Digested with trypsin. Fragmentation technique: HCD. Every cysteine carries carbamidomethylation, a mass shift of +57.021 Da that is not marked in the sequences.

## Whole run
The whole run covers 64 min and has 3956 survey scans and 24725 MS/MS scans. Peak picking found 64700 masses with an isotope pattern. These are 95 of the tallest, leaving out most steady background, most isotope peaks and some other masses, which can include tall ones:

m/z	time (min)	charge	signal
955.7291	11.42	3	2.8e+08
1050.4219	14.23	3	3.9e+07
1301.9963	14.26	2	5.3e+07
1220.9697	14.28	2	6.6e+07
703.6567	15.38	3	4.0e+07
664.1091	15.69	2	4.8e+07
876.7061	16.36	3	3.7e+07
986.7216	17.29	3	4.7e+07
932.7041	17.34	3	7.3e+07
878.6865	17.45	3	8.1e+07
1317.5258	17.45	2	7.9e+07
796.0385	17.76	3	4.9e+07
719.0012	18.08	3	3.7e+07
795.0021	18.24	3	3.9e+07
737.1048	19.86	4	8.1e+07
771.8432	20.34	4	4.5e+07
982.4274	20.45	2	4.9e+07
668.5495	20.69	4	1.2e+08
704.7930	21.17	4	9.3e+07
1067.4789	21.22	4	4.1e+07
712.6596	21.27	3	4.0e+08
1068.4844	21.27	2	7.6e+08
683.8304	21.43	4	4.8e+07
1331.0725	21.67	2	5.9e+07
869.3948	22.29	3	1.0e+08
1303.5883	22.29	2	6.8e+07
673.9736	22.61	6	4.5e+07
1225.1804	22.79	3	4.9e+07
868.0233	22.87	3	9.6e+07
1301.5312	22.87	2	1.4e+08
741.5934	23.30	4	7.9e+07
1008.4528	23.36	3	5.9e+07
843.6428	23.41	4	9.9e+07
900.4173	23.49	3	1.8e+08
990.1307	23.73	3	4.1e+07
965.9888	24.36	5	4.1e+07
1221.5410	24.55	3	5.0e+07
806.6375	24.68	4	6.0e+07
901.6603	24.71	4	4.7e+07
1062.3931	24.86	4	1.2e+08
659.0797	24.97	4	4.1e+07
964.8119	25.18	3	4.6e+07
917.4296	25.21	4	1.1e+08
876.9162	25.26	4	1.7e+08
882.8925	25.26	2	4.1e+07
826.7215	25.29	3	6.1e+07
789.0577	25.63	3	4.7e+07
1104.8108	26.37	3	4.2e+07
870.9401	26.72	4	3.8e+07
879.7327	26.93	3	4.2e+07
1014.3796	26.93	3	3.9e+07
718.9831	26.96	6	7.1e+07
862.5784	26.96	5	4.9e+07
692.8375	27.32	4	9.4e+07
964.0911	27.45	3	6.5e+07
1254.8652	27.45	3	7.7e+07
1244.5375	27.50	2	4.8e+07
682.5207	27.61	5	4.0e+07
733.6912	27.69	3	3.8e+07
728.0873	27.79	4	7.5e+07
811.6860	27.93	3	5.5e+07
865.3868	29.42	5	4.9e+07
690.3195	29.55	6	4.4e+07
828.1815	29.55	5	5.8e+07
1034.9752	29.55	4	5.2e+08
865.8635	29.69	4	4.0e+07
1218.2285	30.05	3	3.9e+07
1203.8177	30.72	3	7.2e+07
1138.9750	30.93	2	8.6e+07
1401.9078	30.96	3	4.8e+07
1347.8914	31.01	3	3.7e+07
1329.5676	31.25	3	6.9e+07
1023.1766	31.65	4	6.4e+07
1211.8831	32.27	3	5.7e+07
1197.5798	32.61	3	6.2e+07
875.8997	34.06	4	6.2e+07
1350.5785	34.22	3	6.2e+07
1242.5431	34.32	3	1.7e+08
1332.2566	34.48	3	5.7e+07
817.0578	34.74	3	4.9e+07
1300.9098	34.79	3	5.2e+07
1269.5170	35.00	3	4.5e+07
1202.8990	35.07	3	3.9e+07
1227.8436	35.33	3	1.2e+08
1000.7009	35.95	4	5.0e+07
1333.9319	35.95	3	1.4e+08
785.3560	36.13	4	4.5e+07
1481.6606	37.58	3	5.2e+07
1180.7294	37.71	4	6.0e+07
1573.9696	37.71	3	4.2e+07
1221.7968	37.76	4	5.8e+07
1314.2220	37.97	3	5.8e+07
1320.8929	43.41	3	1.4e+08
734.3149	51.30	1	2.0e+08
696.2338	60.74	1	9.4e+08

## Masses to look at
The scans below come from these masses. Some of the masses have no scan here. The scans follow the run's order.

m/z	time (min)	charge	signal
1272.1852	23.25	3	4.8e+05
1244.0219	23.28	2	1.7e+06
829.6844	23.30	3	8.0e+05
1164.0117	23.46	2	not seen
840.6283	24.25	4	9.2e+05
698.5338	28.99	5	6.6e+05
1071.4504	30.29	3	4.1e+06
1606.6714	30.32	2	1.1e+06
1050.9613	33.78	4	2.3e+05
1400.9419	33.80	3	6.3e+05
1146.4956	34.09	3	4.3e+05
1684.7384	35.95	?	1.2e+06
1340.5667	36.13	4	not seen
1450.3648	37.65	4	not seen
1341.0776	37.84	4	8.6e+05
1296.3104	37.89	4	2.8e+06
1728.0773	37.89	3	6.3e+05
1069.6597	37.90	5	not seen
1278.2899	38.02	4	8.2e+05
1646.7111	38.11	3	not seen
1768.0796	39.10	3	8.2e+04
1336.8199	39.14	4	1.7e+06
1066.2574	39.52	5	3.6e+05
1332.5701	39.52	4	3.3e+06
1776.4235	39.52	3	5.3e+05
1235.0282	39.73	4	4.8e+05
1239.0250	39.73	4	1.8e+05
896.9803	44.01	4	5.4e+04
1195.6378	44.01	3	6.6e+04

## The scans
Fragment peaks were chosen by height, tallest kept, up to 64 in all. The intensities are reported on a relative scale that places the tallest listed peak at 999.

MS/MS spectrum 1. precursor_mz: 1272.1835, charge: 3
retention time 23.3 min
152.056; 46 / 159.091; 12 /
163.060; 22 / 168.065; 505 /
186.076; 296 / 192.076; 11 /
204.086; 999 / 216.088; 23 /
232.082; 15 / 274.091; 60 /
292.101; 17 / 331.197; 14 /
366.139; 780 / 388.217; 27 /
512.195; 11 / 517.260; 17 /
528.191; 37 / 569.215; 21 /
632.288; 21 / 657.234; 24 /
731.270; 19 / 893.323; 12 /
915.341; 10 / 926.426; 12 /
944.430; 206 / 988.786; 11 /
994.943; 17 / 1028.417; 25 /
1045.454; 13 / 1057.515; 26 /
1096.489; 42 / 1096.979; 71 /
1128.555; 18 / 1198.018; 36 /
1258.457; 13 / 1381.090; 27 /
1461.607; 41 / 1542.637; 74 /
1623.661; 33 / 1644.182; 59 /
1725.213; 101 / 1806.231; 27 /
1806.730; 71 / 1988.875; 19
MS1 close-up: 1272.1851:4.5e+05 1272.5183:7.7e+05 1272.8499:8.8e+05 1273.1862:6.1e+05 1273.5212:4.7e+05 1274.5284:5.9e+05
Assignments:
331.20 → y3 +PSK
388.22 → y4 +G
517.26 → y5 +E
632.29 → y6 +D
944.43 → y9 +PSQ
1057.52 → y10 +L
1128.56 → y11 +A
1045.45 → b9
926.43 → y9-H2O
915.34 → b8-NH3
1028.42 → b9-NH3
168.07 → ox HexNAc-2H2O
186.08 → ox HexNAc-H2O
204.09 → ox HexNAc
366.14 → ox HexHexNAc
528.19 → ox Hex2HexNAc
994.94 → Y0 2+
1096.49 → Y1 2+
1198.02 → Y2 2+
1988.88 → Y0
159.09 → immonium W
Putative IDs: {"WNNTGCQALPSQDEGPSK, glycosylated (about 1826 Da of glycan, composition uncertain)": 0.90}

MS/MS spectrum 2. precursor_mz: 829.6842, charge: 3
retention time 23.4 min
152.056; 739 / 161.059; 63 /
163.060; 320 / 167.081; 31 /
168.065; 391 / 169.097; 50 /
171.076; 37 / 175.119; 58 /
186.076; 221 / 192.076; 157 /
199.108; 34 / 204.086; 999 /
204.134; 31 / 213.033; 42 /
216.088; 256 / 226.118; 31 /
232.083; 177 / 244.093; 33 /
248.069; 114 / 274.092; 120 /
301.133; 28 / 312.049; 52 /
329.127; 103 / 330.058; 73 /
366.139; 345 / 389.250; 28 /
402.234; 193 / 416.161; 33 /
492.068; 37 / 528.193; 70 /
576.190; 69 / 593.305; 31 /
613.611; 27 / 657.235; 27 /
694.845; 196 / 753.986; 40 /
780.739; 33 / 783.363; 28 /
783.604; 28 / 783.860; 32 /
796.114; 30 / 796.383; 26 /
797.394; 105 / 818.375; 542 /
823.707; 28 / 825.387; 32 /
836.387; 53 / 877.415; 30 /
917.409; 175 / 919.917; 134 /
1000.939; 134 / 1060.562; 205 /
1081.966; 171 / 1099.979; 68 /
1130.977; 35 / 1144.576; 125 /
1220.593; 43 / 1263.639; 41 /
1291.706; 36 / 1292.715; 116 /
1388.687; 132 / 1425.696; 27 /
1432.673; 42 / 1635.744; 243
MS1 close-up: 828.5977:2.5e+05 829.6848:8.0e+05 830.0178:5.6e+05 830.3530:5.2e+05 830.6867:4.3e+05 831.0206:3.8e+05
Assignments:
175.12 → y1 +R
389.25 → y3 +TI
593.31 → y11 2+
248.07 → b2 +SC
416.16 → b4 +PA
576.19 → b5 +C
168.07 → ox HexNAc-2H2O
186.08 → ox HexNAc-H2O
204.09 → ox HexNAc
366.14 → ox HexHexNAc
528.19 → ox Hex2HexNAc
613.61 → Y2 3+
818.38 → Y1 2+
919.92 → Y2 2+
1000.94 → Y3 2+
1081.97 → Y4 2+
1432.67 → Y0
1635.74 → Y1
169.10 → int(PA)
329.13 → int(CPA)
Putative IDs: {"SCPACPGSNITIR plus an N-glycan near 1054 Da; its composition is open": 0.90}

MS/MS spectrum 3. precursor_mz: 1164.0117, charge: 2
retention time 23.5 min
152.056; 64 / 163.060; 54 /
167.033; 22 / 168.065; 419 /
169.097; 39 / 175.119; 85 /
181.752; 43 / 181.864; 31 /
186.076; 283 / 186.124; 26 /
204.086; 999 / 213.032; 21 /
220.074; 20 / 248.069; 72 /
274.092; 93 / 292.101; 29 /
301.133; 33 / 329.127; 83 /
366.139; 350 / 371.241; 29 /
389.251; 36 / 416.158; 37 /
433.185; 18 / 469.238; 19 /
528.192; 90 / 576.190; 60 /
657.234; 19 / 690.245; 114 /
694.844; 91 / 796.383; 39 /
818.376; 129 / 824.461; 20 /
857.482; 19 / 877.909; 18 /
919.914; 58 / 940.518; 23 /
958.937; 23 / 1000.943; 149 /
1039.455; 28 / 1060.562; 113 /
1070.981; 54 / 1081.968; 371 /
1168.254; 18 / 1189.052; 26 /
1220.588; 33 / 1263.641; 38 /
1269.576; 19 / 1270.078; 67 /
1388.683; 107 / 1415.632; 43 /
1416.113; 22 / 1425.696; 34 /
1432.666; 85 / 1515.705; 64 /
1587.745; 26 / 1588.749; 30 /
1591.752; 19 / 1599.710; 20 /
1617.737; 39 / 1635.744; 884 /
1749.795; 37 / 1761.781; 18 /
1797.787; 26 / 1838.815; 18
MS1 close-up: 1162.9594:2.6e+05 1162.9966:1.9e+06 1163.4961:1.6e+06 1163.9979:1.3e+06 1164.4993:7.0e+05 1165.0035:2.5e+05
Assignments:
175.12 → y1 +R
371.24 → y3 +PV
824.46 → y7
1070.98 → y20 2+
Putative IDs: {"ADPGEGEQQCGEASSPEQVPVR": 0.50, "other": 0.50}

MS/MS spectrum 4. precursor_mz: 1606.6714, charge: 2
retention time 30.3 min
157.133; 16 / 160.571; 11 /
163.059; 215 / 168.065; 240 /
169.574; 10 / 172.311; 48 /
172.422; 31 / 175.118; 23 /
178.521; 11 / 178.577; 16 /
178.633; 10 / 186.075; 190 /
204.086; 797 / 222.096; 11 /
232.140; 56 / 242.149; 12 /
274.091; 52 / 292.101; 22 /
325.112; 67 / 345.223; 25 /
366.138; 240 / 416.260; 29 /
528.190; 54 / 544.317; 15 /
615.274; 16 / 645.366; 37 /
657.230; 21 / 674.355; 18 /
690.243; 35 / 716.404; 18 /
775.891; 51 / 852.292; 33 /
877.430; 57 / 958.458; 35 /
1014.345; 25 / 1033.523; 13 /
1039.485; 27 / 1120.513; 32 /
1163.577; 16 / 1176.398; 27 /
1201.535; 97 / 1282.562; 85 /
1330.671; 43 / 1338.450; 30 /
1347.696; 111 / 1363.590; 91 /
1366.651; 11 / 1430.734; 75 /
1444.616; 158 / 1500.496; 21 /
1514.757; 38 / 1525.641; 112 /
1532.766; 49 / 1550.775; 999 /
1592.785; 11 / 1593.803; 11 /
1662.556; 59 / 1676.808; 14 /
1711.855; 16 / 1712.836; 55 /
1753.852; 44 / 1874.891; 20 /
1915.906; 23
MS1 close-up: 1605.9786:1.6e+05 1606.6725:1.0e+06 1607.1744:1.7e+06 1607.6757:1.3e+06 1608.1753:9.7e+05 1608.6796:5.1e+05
Assignments:
175.12 → y1 +R
232.14 → y2 +G
345.22 → y3 +L
416.26 → y4 +A
544.32 → y5 +Q
645.37 → y6 +T
716.40 → y7 +A
1163.58 → y11
242.15 → b3 +ALG
615.27 → b6-NH3
157.13 → a2
168.07 → ox HexNAc-2H2O
186.08 → ox HexNAc-H2O
204.09 → ox HexNAc
366.14 → ox HexHexNAc
528.19 → ox Hex2HexNAc
674.36 → Y0 2+
775.89 → Y1 2+
877.43 → Y2 2+
958.46 → Y3 2+
1039.49 → Y4 2+
1120.51 → Y5 2+
1347.70 → Y0
1550.78 → Y1
1753.85 → Y2
1915.91 → Y3
Putative IDs: {"ALGFENATQALGR, glycosylated (about 1865 Da of glycan, composition uncertain)": 0.90}

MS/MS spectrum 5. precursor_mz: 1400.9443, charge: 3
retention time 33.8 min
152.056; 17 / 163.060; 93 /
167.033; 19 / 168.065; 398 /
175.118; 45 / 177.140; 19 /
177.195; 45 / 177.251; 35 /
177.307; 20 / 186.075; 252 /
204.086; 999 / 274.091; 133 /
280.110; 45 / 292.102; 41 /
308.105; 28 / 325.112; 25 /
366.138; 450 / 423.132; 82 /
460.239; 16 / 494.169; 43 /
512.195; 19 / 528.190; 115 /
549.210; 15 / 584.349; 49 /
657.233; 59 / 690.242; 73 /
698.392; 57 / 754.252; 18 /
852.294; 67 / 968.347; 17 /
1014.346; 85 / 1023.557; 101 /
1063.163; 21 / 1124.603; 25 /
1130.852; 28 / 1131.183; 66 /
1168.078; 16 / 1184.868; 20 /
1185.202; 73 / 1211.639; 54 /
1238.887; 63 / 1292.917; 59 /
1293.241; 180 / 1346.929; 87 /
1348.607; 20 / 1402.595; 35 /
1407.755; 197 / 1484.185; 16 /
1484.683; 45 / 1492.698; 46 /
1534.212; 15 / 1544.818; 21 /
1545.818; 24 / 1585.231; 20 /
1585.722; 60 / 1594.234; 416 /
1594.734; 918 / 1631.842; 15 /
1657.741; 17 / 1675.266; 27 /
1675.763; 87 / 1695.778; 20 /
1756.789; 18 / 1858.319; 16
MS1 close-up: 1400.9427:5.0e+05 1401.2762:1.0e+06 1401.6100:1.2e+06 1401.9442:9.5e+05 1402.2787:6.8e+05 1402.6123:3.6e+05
Assignments:
175.12 → y1 +R
584.35 → y5
698.39 → y6 +N
1023.56 → y9 +PVE
1124.60 → y10 +T
1211.64 → y11 +S
1407.76 → y13 +PV
1544.82 → y14 +H
1631.84 → y15 +S
308.11 → b2 +CF
423.13 → b3 +D
494.17 → b4 +A
754.25 → b6 +ME
968.35 → b8 +VD
280.11 → a2
168.07 → ox HexNAc-2H2O
186.08 → ox HexNAc-H2O
204.09 → ox HexNAc
366.14 → ox HexHexNAc
528.19 → ox Hex2HexNAc
1063.16 → Y1 3+
1130.85 → Y2 3+
1184.87 → Y3 3+
1238.89 → Y4 3+
1492.70 → Y0 2+
1594.23 → Y1 2+
1695.78 → Y2 2+
1131.18 → Y2 3+ iso1
1185.20 → Y3 3+ iso1
1545.82 → y14 iso1
1594.73 → Y1 2+ iso1
Putative IDs: {"CFDAMEVDALNSSHPVSTPVENPAQIR plus an N-glycan near 1216 Da; its composition is open": 0.90}

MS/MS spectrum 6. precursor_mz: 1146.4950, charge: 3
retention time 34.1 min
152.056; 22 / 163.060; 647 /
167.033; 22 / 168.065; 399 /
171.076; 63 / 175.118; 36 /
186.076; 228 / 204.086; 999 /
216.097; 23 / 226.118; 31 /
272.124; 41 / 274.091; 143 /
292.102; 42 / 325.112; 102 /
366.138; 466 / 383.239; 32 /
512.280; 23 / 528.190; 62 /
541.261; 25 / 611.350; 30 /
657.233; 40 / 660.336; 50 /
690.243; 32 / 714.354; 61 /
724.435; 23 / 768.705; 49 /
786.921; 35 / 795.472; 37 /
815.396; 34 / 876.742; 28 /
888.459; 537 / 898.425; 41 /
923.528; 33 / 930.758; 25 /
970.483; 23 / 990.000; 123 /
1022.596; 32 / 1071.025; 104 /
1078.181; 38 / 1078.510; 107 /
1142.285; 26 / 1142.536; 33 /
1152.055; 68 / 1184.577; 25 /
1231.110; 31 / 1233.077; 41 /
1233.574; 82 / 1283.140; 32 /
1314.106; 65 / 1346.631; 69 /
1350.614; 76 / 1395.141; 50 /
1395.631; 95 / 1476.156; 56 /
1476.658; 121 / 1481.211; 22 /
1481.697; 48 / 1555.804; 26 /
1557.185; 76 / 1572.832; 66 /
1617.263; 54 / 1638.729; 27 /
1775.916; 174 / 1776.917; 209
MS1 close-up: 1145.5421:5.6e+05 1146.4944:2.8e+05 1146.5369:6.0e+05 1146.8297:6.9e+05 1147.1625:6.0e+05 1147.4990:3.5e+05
Assignments:
383.24 → y3 +HVK
512.28 → y4 +E
611.35 → y5 +V
724.44 → y6 +L
795.47 → y7 +A
923.53 → y8 +Q
1022.60 → y9 +V
216.10 → b2 +TN
168.07 → ox HexNAc-2H2O
186.08 → ox HexNAc-H2O
204.09 → ox HexNAc
366.14 → ox HexHexNAc
528.19 → ox Hex2HexNAc
660.34 → Y2 3+
714.35 → Y3 3+
786.92 → Y0 2+
888.46 → Y1 2+
990.00 → Y2 2+
1071.03 → Y3 2+
1152.06 → Y4 2+
1233.08 → Y5 2+
1572.83 → Y0
1775.92 → Y1
1233.57 → Y5 2+ iso1
1776.92 → Y1 iso1
Putative IDs: {"TNSTFVQALVEHVK with an N-glycan of about 1865 Da, composition not settled": 0.90}

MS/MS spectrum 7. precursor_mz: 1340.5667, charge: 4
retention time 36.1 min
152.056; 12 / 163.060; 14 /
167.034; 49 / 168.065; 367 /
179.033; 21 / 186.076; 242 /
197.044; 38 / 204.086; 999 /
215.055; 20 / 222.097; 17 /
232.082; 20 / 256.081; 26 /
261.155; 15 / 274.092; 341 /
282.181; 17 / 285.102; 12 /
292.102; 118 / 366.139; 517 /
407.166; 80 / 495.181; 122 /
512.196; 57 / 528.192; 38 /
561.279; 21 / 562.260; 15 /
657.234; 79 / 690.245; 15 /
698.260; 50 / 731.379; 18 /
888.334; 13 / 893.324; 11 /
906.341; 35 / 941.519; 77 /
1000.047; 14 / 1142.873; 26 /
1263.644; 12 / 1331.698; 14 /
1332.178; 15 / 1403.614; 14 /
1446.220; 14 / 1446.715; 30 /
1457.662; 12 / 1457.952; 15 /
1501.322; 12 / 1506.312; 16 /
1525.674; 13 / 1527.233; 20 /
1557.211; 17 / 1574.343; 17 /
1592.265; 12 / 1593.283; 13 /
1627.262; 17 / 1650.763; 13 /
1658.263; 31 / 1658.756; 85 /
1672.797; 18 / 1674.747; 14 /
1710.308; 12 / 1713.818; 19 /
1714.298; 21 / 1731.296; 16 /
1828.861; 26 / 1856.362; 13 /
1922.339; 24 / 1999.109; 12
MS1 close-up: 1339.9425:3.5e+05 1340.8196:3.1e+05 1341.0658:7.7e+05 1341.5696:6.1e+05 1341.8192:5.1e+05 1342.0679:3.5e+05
Assignments: none
Putative IDs: not identified

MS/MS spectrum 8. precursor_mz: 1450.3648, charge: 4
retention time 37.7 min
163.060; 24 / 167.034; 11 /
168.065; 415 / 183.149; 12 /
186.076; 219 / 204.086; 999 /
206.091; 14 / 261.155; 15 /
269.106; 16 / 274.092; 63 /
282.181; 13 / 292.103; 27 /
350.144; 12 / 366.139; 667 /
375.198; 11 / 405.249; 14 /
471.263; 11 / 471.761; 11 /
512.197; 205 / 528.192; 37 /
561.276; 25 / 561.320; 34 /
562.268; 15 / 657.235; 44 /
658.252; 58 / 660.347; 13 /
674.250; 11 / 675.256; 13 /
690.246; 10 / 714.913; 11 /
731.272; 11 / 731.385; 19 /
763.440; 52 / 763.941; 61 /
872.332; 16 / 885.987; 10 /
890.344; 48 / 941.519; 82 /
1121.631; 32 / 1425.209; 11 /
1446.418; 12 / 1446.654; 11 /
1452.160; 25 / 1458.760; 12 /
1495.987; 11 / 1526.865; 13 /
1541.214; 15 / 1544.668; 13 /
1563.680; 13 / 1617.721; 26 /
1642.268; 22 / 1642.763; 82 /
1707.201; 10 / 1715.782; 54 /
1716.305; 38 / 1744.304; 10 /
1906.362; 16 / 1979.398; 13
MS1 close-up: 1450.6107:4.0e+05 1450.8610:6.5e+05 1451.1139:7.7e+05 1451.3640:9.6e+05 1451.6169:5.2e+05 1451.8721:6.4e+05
Assignments: none
Putative IDs: unidentified

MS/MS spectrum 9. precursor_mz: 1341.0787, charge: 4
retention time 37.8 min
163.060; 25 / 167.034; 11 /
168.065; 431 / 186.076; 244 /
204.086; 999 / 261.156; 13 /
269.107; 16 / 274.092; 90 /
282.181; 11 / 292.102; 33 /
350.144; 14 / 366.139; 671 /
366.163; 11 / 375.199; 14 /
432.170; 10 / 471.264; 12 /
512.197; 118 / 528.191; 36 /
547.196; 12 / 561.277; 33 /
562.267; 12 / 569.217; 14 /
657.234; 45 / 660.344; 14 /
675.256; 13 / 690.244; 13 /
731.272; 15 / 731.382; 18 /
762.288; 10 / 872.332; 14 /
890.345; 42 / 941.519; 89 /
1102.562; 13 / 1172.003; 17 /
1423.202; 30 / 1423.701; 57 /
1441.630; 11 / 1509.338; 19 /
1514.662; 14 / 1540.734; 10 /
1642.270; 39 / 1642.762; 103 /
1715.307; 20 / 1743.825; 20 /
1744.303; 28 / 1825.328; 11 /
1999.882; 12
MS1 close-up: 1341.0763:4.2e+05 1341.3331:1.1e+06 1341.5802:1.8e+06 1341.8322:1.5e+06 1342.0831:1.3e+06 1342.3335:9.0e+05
Assignments:
261.16 → y3 +GGK
375.20 → y4 +N
561.28 → y5 +W
660.34 → y6 +V
731.38 → y7 +A
941.52 → y9 +PI
471.26 → y9 2+
269.11 → b2 +MH
432.17 → b3 +Y
547.20 → b4 +D
675.26 → b5 +Q
762.29 → b6 +S
890.35 → b7 +Q
872.33 → b7-H2O
168.07 → ox HexNAc-2H2O
186.08 → ox HexNAc-H2O
204.09 → ox HexNAc
366.14 → ox HexHexNAc
512.20 → ox HexHexNAcFuc
528.19 → ox Hex2HexNAc
1540.73 → Y0 2+
1642.27 → Y1 2+
282.18 → int(PIA)
1642.76 → Y1 2+ iso1
Putative IDs: {"MHYDQSQPPYYNVTAMNVPIAVWNGGK with an N-glycan of about 2280 Da, composition not settled, taking the precursor as the M+1 isotope peak": 0.90}

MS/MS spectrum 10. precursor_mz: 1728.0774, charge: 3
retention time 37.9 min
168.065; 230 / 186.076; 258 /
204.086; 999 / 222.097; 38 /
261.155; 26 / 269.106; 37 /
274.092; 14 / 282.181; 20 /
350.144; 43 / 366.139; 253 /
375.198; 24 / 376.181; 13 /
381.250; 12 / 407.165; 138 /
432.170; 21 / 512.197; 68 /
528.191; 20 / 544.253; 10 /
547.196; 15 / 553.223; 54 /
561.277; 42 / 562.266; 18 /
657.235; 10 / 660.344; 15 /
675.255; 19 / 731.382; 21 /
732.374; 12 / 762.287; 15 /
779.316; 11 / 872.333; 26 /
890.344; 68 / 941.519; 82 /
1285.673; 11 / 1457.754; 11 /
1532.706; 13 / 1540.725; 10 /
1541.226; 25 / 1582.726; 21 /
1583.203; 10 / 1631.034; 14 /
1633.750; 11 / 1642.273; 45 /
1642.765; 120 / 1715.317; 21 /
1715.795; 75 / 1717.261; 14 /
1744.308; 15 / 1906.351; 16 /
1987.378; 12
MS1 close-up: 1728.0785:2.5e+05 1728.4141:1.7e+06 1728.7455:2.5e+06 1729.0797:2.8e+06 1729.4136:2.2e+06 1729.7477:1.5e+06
Assignments:
261.16 → y3 +GGK
375.20 → y4 +N
561.28 → y5 +W
660.34 → y6 +V
731.38 → y7 +A
941.52 → y9 +PI
1285.67 → y12 +MNV
1457.75 → y14 +TA
269.11 → b2 +MH
432.17 → b3 +Y
547.20 → b4 +D
675.26 → b5 +Q
762.29 → b6 +S
890.34 → b7 +Q
544.25 → y5-NH3
872.33 → b7-H2O
168.07 → ox HexNAc-2H2O
186.08 → ox HexNAc-H2O
204.09 → ox HexNAc
366.14 → ox HexHexNAc
512.20 → ox HexHexNAcFuc
528.19 → ox Hex2HexNAc
1540.73 → Y0 2+
1642.27 → Y1 2+
282.18 → int(PIA)
381.25 → int(VPIA)
1541.23 → Y0 2+ iso1
1642.77 → Y1 2+ iso1
Putative IDs: {"MHYDQSQPPYYNVTAMNVPIAVWNGGK carrying about 2102 Da of N-glycan of unsettled composition": 0.90}

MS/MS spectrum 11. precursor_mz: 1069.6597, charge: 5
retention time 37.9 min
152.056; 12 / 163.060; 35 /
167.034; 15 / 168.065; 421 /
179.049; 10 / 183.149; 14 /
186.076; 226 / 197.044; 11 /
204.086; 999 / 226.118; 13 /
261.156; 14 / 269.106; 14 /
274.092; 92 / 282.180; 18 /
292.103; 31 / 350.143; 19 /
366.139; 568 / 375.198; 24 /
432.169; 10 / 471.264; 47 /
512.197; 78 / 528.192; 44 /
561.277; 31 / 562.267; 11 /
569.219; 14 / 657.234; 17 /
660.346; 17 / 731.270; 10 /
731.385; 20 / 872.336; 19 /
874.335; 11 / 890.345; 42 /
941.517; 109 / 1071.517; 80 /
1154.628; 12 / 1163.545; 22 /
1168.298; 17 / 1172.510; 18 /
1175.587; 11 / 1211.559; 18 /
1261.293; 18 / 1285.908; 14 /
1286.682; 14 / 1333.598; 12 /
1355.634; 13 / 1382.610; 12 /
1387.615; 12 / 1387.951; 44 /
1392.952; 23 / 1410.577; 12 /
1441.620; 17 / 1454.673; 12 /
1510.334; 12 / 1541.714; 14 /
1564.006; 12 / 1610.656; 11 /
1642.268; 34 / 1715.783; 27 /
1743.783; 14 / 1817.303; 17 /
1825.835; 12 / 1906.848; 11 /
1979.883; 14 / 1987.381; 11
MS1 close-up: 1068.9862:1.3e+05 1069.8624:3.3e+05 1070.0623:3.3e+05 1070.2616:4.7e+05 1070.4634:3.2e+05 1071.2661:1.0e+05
Assignments:
261.16 → y3 +GGK
375.20 → y4 +N
561.28 → y5 +W
660.35 → y6 +V
731.39 → y7 +A
941.52 → y9 +PI
471.26 → y9 2+
1154.63 → y11 +NV
269.11 → b2 +MH
432.17 → b3 +Y
890.35 → b7
1410.58 → b11
872.34 → b7-H2O
168.07 → ox HexNAc-2H2O
186.08 → ox HexNAc-H2O
204.09 → ox HexNAc
274.09 → ox NeuAc-H2O
292.10 → ox NeuAc
366.14 → ox HexHexNAc
512.20 → ox HexHexNAcFuc
528.19 → ox Hex2HexNAc
657.23 → ox HexHexNAcNeuAc
1211.56 → Y2+Fuc 3+
1642.27 → Y1 2+
226.12 → int(QP)
282.18 → int(PIA)
Putative IDs: {"MHYDQSQPPYYN(HexNAc5Hex5Fuc1NeuAc1)VTAMNVPIAVWNGGK at M+1": 0.90}

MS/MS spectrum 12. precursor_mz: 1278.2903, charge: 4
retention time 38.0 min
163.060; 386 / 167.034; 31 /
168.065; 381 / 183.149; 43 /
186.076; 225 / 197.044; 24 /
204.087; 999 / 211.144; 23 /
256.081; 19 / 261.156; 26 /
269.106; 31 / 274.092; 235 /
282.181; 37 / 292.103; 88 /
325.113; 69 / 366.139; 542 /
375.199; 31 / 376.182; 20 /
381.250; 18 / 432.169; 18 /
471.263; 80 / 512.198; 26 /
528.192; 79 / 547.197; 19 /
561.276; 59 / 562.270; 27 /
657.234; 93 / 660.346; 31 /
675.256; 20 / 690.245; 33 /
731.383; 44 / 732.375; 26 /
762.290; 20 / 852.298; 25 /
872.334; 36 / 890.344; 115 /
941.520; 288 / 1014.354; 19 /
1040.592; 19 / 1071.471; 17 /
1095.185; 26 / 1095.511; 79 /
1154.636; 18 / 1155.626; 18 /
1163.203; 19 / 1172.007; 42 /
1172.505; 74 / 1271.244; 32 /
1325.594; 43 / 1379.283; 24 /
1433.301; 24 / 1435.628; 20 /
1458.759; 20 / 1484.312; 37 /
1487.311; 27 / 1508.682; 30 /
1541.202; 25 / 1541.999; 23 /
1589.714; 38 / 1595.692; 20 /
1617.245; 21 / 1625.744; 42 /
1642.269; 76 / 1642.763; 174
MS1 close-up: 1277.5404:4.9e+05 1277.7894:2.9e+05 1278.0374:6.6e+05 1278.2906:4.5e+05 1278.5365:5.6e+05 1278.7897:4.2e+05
Assignments: none
Putative IDs: not identified

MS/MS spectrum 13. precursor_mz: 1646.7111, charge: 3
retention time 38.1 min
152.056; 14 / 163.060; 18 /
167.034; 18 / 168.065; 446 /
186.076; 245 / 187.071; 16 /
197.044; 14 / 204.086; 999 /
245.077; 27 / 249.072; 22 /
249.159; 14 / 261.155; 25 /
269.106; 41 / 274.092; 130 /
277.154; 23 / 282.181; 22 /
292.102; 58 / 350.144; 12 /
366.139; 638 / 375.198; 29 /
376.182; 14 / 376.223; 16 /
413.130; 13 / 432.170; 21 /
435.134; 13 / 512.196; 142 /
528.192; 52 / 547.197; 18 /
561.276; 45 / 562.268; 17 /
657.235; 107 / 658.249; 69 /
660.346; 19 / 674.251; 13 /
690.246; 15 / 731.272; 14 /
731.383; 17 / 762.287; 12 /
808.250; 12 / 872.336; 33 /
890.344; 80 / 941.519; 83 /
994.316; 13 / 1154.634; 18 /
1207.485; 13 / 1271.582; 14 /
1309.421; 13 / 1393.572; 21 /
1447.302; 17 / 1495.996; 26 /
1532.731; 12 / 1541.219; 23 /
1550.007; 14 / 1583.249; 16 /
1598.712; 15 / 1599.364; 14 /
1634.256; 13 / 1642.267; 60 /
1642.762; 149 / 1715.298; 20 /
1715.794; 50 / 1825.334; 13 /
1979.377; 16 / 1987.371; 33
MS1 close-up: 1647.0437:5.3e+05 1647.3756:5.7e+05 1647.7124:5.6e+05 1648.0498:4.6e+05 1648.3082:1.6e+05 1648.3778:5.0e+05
Assignments:
261.16 → y3 +GGK
375.20 → y4 +N
561.28 → y5 +W
660.35 → y6 +V
731.38 → y7 +A
941.52 → y9 +PI
1154.63 → y11 +NV
269.11 → b2 +MH
432.17 → b3 +Y
547.20 → b4 +D
762.29 → b6 +QS
890.34 → b7 +Q
872.34 → b7-H2O
168.07 → ox HexNAc-2H2O
186.08 → ox HexNAc-H2O
204.09 → ox HexNAc
274.09 → ox NeuAc-H2O
292.10 → ox NeuAc
366.14 → ox HexHexNAc
512.20 → ox HexHexNAcFuc
528.19 → ox Hex2HexNAc
657.24 → ox HexHexNAcNeuAc
1642.27 → Y1 2+
1715.30 → Y1+Fuc 2+
282.18 → int(PIA)
1642.76 → Y1 2+ iso1
1715.79 → Y1+Fuc 2+ iso1
Putative IDs: {"MHYDQSQPPYYN(HexNAc3Hex5Fuc1NeuAc1)VTAMNVPIAVWNGGK at M+1": 0.90}

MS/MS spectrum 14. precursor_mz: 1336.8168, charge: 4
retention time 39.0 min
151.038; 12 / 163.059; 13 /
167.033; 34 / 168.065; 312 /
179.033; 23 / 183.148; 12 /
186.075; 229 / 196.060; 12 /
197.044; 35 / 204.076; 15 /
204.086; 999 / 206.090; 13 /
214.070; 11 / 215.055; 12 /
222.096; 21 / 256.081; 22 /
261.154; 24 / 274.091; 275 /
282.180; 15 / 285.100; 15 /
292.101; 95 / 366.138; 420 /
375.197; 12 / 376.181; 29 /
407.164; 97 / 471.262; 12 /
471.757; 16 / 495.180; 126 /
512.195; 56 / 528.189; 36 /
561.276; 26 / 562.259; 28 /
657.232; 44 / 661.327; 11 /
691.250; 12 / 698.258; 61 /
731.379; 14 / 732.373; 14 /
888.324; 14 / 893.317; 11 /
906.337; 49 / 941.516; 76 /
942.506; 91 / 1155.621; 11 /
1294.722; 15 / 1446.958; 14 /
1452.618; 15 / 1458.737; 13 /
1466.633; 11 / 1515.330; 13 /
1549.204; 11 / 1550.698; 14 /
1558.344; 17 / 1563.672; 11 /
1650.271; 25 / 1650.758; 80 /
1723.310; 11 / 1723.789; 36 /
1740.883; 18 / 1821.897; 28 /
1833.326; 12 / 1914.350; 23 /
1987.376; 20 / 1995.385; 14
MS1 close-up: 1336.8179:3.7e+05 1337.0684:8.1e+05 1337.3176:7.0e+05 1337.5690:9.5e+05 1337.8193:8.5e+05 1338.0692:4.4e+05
Assignments: none
Putative IDs: not identified

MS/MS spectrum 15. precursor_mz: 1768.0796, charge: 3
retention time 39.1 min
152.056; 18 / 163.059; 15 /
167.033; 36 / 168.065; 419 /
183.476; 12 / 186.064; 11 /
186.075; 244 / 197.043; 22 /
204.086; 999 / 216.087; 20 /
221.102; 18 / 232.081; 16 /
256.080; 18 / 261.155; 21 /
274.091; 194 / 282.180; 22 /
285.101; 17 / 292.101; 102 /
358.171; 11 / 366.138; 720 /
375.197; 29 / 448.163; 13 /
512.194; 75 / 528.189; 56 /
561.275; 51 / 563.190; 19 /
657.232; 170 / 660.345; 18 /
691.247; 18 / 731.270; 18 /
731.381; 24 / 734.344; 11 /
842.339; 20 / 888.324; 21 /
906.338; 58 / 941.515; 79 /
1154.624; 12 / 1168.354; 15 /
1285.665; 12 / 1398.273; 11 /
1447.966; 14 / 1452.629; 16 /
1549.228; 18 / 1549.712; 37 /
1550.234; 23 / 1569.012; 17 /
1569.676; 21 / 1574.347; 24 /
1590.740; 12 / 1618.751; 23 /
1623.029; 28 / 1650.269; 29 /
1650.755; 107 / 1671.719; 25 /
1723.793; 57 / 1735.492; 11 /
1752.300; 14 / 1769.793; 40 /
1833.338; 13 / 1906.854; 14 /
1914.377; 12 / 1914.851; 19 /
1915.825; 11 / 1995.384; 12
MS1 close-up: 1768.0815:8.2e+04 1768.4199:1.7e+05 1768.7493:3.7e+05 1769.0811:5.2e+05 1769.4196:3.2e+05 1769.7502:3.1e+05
Assignments: none
Putative IDs: unknown

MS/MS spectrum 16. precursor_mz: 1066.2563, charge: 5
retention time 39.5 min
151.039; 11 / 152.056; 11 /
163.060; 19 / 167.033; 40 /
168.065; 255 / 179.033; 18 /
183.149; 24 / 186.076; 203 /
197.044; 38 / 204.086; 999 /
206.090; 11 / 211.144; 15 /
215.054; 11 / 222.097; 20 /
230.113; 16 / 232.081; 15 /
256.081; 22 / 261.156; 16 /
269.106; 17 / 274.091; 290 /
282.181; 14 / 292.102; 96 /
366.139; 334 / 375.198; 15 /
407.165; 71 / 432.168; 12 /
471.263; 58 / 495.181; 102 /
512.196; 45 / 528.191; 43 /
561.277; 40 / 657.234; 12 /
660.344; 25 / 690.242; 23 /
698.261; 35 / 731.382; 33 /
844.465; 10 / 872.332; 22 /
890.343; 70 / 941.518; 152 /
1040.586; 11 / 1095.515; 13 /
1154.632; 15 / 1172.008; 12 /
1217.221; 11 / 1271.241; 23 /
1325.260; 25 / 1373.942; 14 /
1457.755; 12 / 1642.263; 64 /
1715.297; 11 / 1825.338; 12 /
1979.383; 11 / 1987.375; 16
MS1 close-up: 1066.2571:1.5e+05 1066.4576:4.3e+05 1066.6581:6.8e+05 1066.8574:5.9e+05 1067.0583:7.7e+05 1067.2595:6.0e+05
Assignments:
261.16 → y3 +GGK
375.20 → y4 +N
561.28 → y5 +W
660.34 → y6 +V
731.38 → y7 +A
844.47 → y8 +I
941.52 → y9 +P
471.26 → y9 2+
1040.59 → y10 +V
1154.63 → y11 +N
1457.76 → y14 +TAM
269.11 → b2 +MH
432.17 → b3 +Y
890.34 → b7
872.33 → b7-H2O
168.07 → ox HexNAc-2H2O
186.08 → ox HexNAc-H2O
204.09 → ox HexNAc
274.09 → ox NeuAc-H2O
292.10 → ox NeuAc
366.14 → ox HexHexNAc
512.20 → ox HexHexNAcFuc
528.19 → ox Hex2HexNAc
657.23 → ox HexHexNAcNeuAc
1642.26 → Y1 2+
1715.30 → Y1+Fuc 2+
183.15 → int(PI-CO)
211.14 → int(PI)
282.18 → int(PIA)
Putative IDs: {"MHYDQSQPPYYNVTAMNVPIAVWNGGK plus an N-glycan near 2247 Da; its composition is open": 0.90}

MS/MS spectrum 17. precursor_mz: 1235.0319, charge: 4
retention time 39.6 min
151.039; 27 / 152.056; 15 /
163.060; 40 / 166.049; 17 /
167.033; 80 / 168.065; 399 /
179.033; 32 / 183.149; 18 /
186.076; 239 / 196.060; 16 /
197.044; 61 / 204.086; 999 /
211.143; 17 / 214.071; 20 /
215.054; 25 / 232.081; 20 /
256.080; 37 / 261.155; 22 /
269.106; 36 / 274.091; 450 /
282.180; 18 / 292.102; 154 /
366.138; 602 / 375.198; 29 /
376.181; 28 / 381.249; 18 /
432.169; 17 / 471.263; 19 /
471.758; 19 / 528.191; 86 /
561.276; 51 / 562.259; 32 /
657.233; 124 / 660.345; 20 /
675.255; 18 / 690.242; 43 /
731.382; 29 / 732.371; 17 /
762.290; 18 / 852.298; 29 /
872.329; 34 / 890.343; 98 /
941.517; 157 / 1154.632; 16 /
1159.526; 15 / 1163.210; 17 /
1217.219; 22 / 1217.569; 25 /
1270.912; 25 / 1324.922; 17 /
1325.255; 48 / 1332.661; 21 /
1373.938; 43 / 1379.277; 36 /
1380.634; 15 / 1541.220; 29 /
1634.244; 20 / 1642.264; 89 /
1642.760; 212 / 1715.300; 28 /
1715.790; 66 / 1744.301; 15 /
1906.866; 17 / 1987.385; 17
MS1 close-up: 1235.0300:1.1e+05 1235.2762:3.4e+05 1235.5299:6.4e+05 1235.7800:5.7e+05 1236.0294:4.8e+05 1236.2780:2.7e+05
Assignments:
261.16 → y3 +GGK
375.20 → y4 +N
561.28 → y5 +W
660.35 → y6 +V
731.38 → y7 +A
941.52 → y9 +PI
471.26 → y9 2+
1154.63 → y11 +NV
269.11 → b2 +MH
432.17 → b3 +Y
675.26 → b5 +DQ
762.29 → b6 +S
890.34 → b7 +Q
872.33 → b7-H2O
168.07 → ox HexNAc-2H2O
186.08 → ox HexNAc-H2O
204.09 → ox HexNAc
274.09 → ox NeuAc-H2O
292.10 → ox NeuAc
366.14 → ox HexHexNAc
528.19 → ox Hex2HexNAc
657.23 → ox HexHexNAcNeuAc
1270.91 → Y4 3+
1324.92 → Y5 3+
1642.26 → Y1 2+
1715.30 → Y1+Fuc 2+
183.15 → int(PI-CO)
211.14 → int(PI)
282.18 → int(PIA)
381.25 → int(VPIA)
1325.26 → Y5 3+ iso1
1642.76 → Y1 2+ iso1
1715.79 → Y1+Fuc 2+ iso1
Putative IDs: {"MHYDQSQPPYYN(HexNAc3Hex5Fuc1NeuAc1)VTAMNVPIAVWNGGK": 0.90}

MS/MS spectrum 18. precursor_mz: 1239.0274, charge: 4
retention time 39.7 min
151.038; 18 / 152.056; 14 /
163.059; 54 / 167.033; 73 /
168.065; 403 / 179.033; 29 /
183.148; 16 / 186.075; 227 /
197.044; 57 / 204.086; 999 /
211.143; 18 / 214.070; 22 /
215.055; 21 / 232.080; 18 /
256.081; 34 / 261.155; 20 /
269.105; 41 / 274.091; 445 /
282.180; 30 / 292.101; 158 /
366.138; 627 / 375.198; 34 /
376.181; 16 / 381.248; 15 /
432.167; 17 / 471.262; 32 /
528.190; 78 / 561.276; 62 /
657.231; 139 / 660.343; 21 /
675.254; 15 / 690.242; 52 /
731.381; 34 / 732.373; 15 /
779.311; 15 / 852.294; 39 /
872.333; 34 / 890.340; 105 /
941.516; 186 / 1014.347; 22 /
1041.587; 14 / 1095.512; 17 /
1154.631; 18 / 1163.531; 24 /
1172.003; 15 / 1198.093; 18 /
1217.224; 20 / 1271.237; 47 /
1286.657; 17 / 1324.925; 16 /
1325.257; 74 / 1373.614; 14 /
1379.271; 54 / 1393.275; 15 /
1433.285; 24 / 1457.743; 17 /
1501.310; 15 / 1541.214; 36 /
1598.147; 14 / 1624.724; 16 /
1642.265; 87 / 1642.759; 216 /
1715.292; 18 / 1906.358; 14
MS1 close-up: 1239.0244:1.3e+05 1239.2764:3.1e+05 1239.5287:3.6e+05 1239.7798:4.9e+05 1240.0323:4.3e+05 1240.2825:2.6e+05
Assignments:
261.16 → y3 +GGK
375.20 → y4 +N
561.28 → y5 +W
660.34 → y6 +V
731.38 → y7 +A
941.52 → y9 +PI
471.26 → y9 2+
1154.63 → y11 +NV
1457.74 → y14 +TAM
269.11 → b2 +MH
432.17 → b3 +Y
675.25 → b5 +DQ
890.34 → b7 +SQ
872.33 → b7-H2O
168.07 → ox HexNAc-2H2O
186.08 → ox HexNAc-H2O
204.09 → ox HexNAc
274.09 → ox NeuAc-H2O
292.10 → ox NeuAc
366.14 → ox HexHexNAc
528.19 → ox Hex2HexNAc
657.23 → ox HexHexNAcNeuAc
1324.93 → Y5 3+
1642.27 → Y1 2+
183.15 → int(PI-CO)
211.14 → int(PI)
282.18 → int(PIA)
381.25 → int(VPIA)
1325.26 → Y5 3+ iso1
1642.76 → Y1 2+ iso1
Putative IDs: {"MHYDQSQPPYYNVTAMNVPIAVWNGGK, glycosylated (about 1873 Da of glycan, composition uncertain)": 0.90}

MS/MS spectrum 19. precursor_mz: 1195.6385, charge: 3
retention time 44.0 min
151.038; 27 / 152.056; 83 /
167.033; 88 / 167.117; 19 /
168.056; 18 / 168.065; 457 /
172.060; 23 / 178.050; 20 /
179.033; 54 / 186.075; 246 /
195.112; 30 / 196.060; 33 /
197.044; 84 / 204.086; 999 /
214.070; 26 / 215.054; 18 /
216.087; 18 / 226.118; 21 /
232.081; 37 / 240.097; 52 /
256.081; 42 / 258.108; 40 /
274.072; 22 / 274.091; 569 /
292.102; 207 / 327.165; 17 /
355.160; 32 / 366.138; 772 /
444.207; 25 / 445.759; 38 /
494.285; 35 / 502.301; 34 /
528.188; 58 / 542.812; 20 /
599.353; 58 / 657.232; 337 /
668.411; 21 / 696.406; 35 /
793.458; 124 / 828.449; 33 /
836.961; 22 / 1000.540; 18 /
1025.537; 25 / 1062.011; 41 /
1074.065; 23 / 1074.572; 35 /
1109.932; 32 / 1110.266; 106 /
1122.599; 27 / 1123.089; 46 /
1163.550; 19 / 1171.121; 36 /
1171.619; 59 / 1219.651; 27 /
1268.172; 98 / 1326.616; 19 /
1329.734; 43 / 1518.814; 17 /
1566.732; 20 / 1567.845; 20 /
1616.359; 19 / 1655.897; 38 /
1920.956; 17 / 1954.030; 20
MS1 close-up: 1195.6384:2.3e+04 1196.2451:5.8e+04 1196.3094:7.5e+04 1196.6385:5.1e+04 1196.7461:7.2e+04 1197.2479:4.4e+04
Assignments:
1329.73 → y15
1655.90 → y18 +PQT
828.45 → y18 2+
1025.54 → y22 2+
1074.07 → y23 2+ +P
1122.60 → y24 2+ +P
1171.12 → y25 2+ +P
1219.65 → y26 2+ +P
1268.17 → y27 2+ +P
1518.81 → y32 2+
1109.93 → y35 3+ +PPP
258.11 → b2 +(ac)-SQ
355.16 → b3 +P
240.10 → b2-H2O
327.17 → a3
1074.57 → y23 2+ iso1
1110.27 → y35 3+ iso1
1171.62 → y25 2+ iso1
Putative IDs: {"(ac)-SQPPPPPPPLPPPPPPPEAPQTPSSLASAAASGGLLK": 0.90}

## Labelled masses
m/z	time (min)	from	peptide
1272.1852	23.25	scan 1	WNNTGCQALPSQDEGPSK, glycosylated (about 1826 Da of glycan, composition uncertain)
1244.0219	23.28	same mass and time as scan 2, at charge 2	SCPACPGSNITIR carrying about 1054 Da of N-glycan of unsettled composition
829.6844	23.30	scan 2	SCPACPGSNITIR plus an N-glycan near 1054 Da; its composition is open
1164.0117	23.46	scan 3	ADPGEGEQQCGEASSPEQVPVR (uncertain)
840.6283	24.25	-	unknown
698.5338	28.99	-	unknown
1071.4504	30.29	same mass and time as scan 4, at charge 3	ALGFENATQALGR, glycosylated (about 1865 Da of glycan, composition uncertain)
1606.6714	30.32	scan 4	ALGFENATQALGR plus an N-glycan near 1865 Da; its composition is open
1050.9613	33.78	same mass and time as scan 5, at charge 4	CFDAMEVDALNSSHPVSTPVENPAQIR plus an N-glycan near 1216 Da; its composition is open
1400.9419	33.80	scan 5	CFDAMEVDALNSSHPVSTPVENPAQIR with an N-glycan of about 1216 Da, composition not settled
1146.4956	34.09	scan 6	TNSTFVQALVEHVK, glycosylated (about 1865 Da of glycan, composition uncertain)
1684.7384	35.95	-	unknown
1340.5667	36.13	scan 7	unknown
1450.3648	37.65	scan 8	unknown
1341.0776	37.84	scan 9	MHYDQSQPPYYNVTAMNVPIAVWNGGK carrying about 2280 Da of N-glycan of unsettled composition, taking the precursor as the M+1 isotope peak
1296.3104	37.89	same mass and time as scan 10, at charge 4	MHYDQSQPPYYNVTAMNVPIAVWNGGK carrying about 2102 Da of N-glycan of unsettled composition
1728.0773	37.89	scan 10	MHYDQSQPPYYNVTAMNVPIAVWNGGK with an N-glycan of about 2102 Da, composition not settled
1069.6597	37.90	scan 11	MHYDQSQPPYYN(HexNAc5Hex5Fuc1NeuAc1)VTAMNVPIAVWNGGK at M+1
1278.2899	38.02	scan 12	unknown
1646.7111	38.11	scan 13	MHYDQSQPPYYN(HexNAc3Hex5Fuc1NeuAc1)VTAMNVPIAVWNGGK at M+1
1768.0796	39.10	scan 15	unknown
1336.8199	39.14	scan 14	unknown
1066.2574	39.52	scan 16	MHYDQSQPPYYNVTAMNVPIAVWNGGK plus an N-glycan near 2247 Da; its composition is open
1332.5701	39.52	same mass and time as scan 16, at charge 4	MHYDQSQPPYYNVTAMNVPIAVWNGGK, glycosylated (about 2247 Da of glycan, composition uncertain)
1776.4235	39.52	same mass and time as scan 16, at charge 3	MHYDQSQPPYYNVTAMNVPIAVWNGGK, glycosylated (about 2247 Da of glycan, composition uncertain)
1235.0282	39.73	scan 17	MHYDQSQPPYYN(HexNAc3Hex5Fuc1NeuAc1)VTAMNVPIAVWNGGK
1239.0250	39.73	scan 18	MHYDQSQPPYYNVTAMNVPIAVWNGGK plus an N-glycan near 1873 Da; its composition is open
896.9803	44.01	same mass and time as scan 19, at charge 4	(ac)-SQPPPPPPPLPPPPPPPEAPQTPSSLASAAASGGLLK
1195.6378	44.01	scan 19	(ac)-SQPPPPPPPLPPPPPPPEAPQTPSSLASAAASGGLLK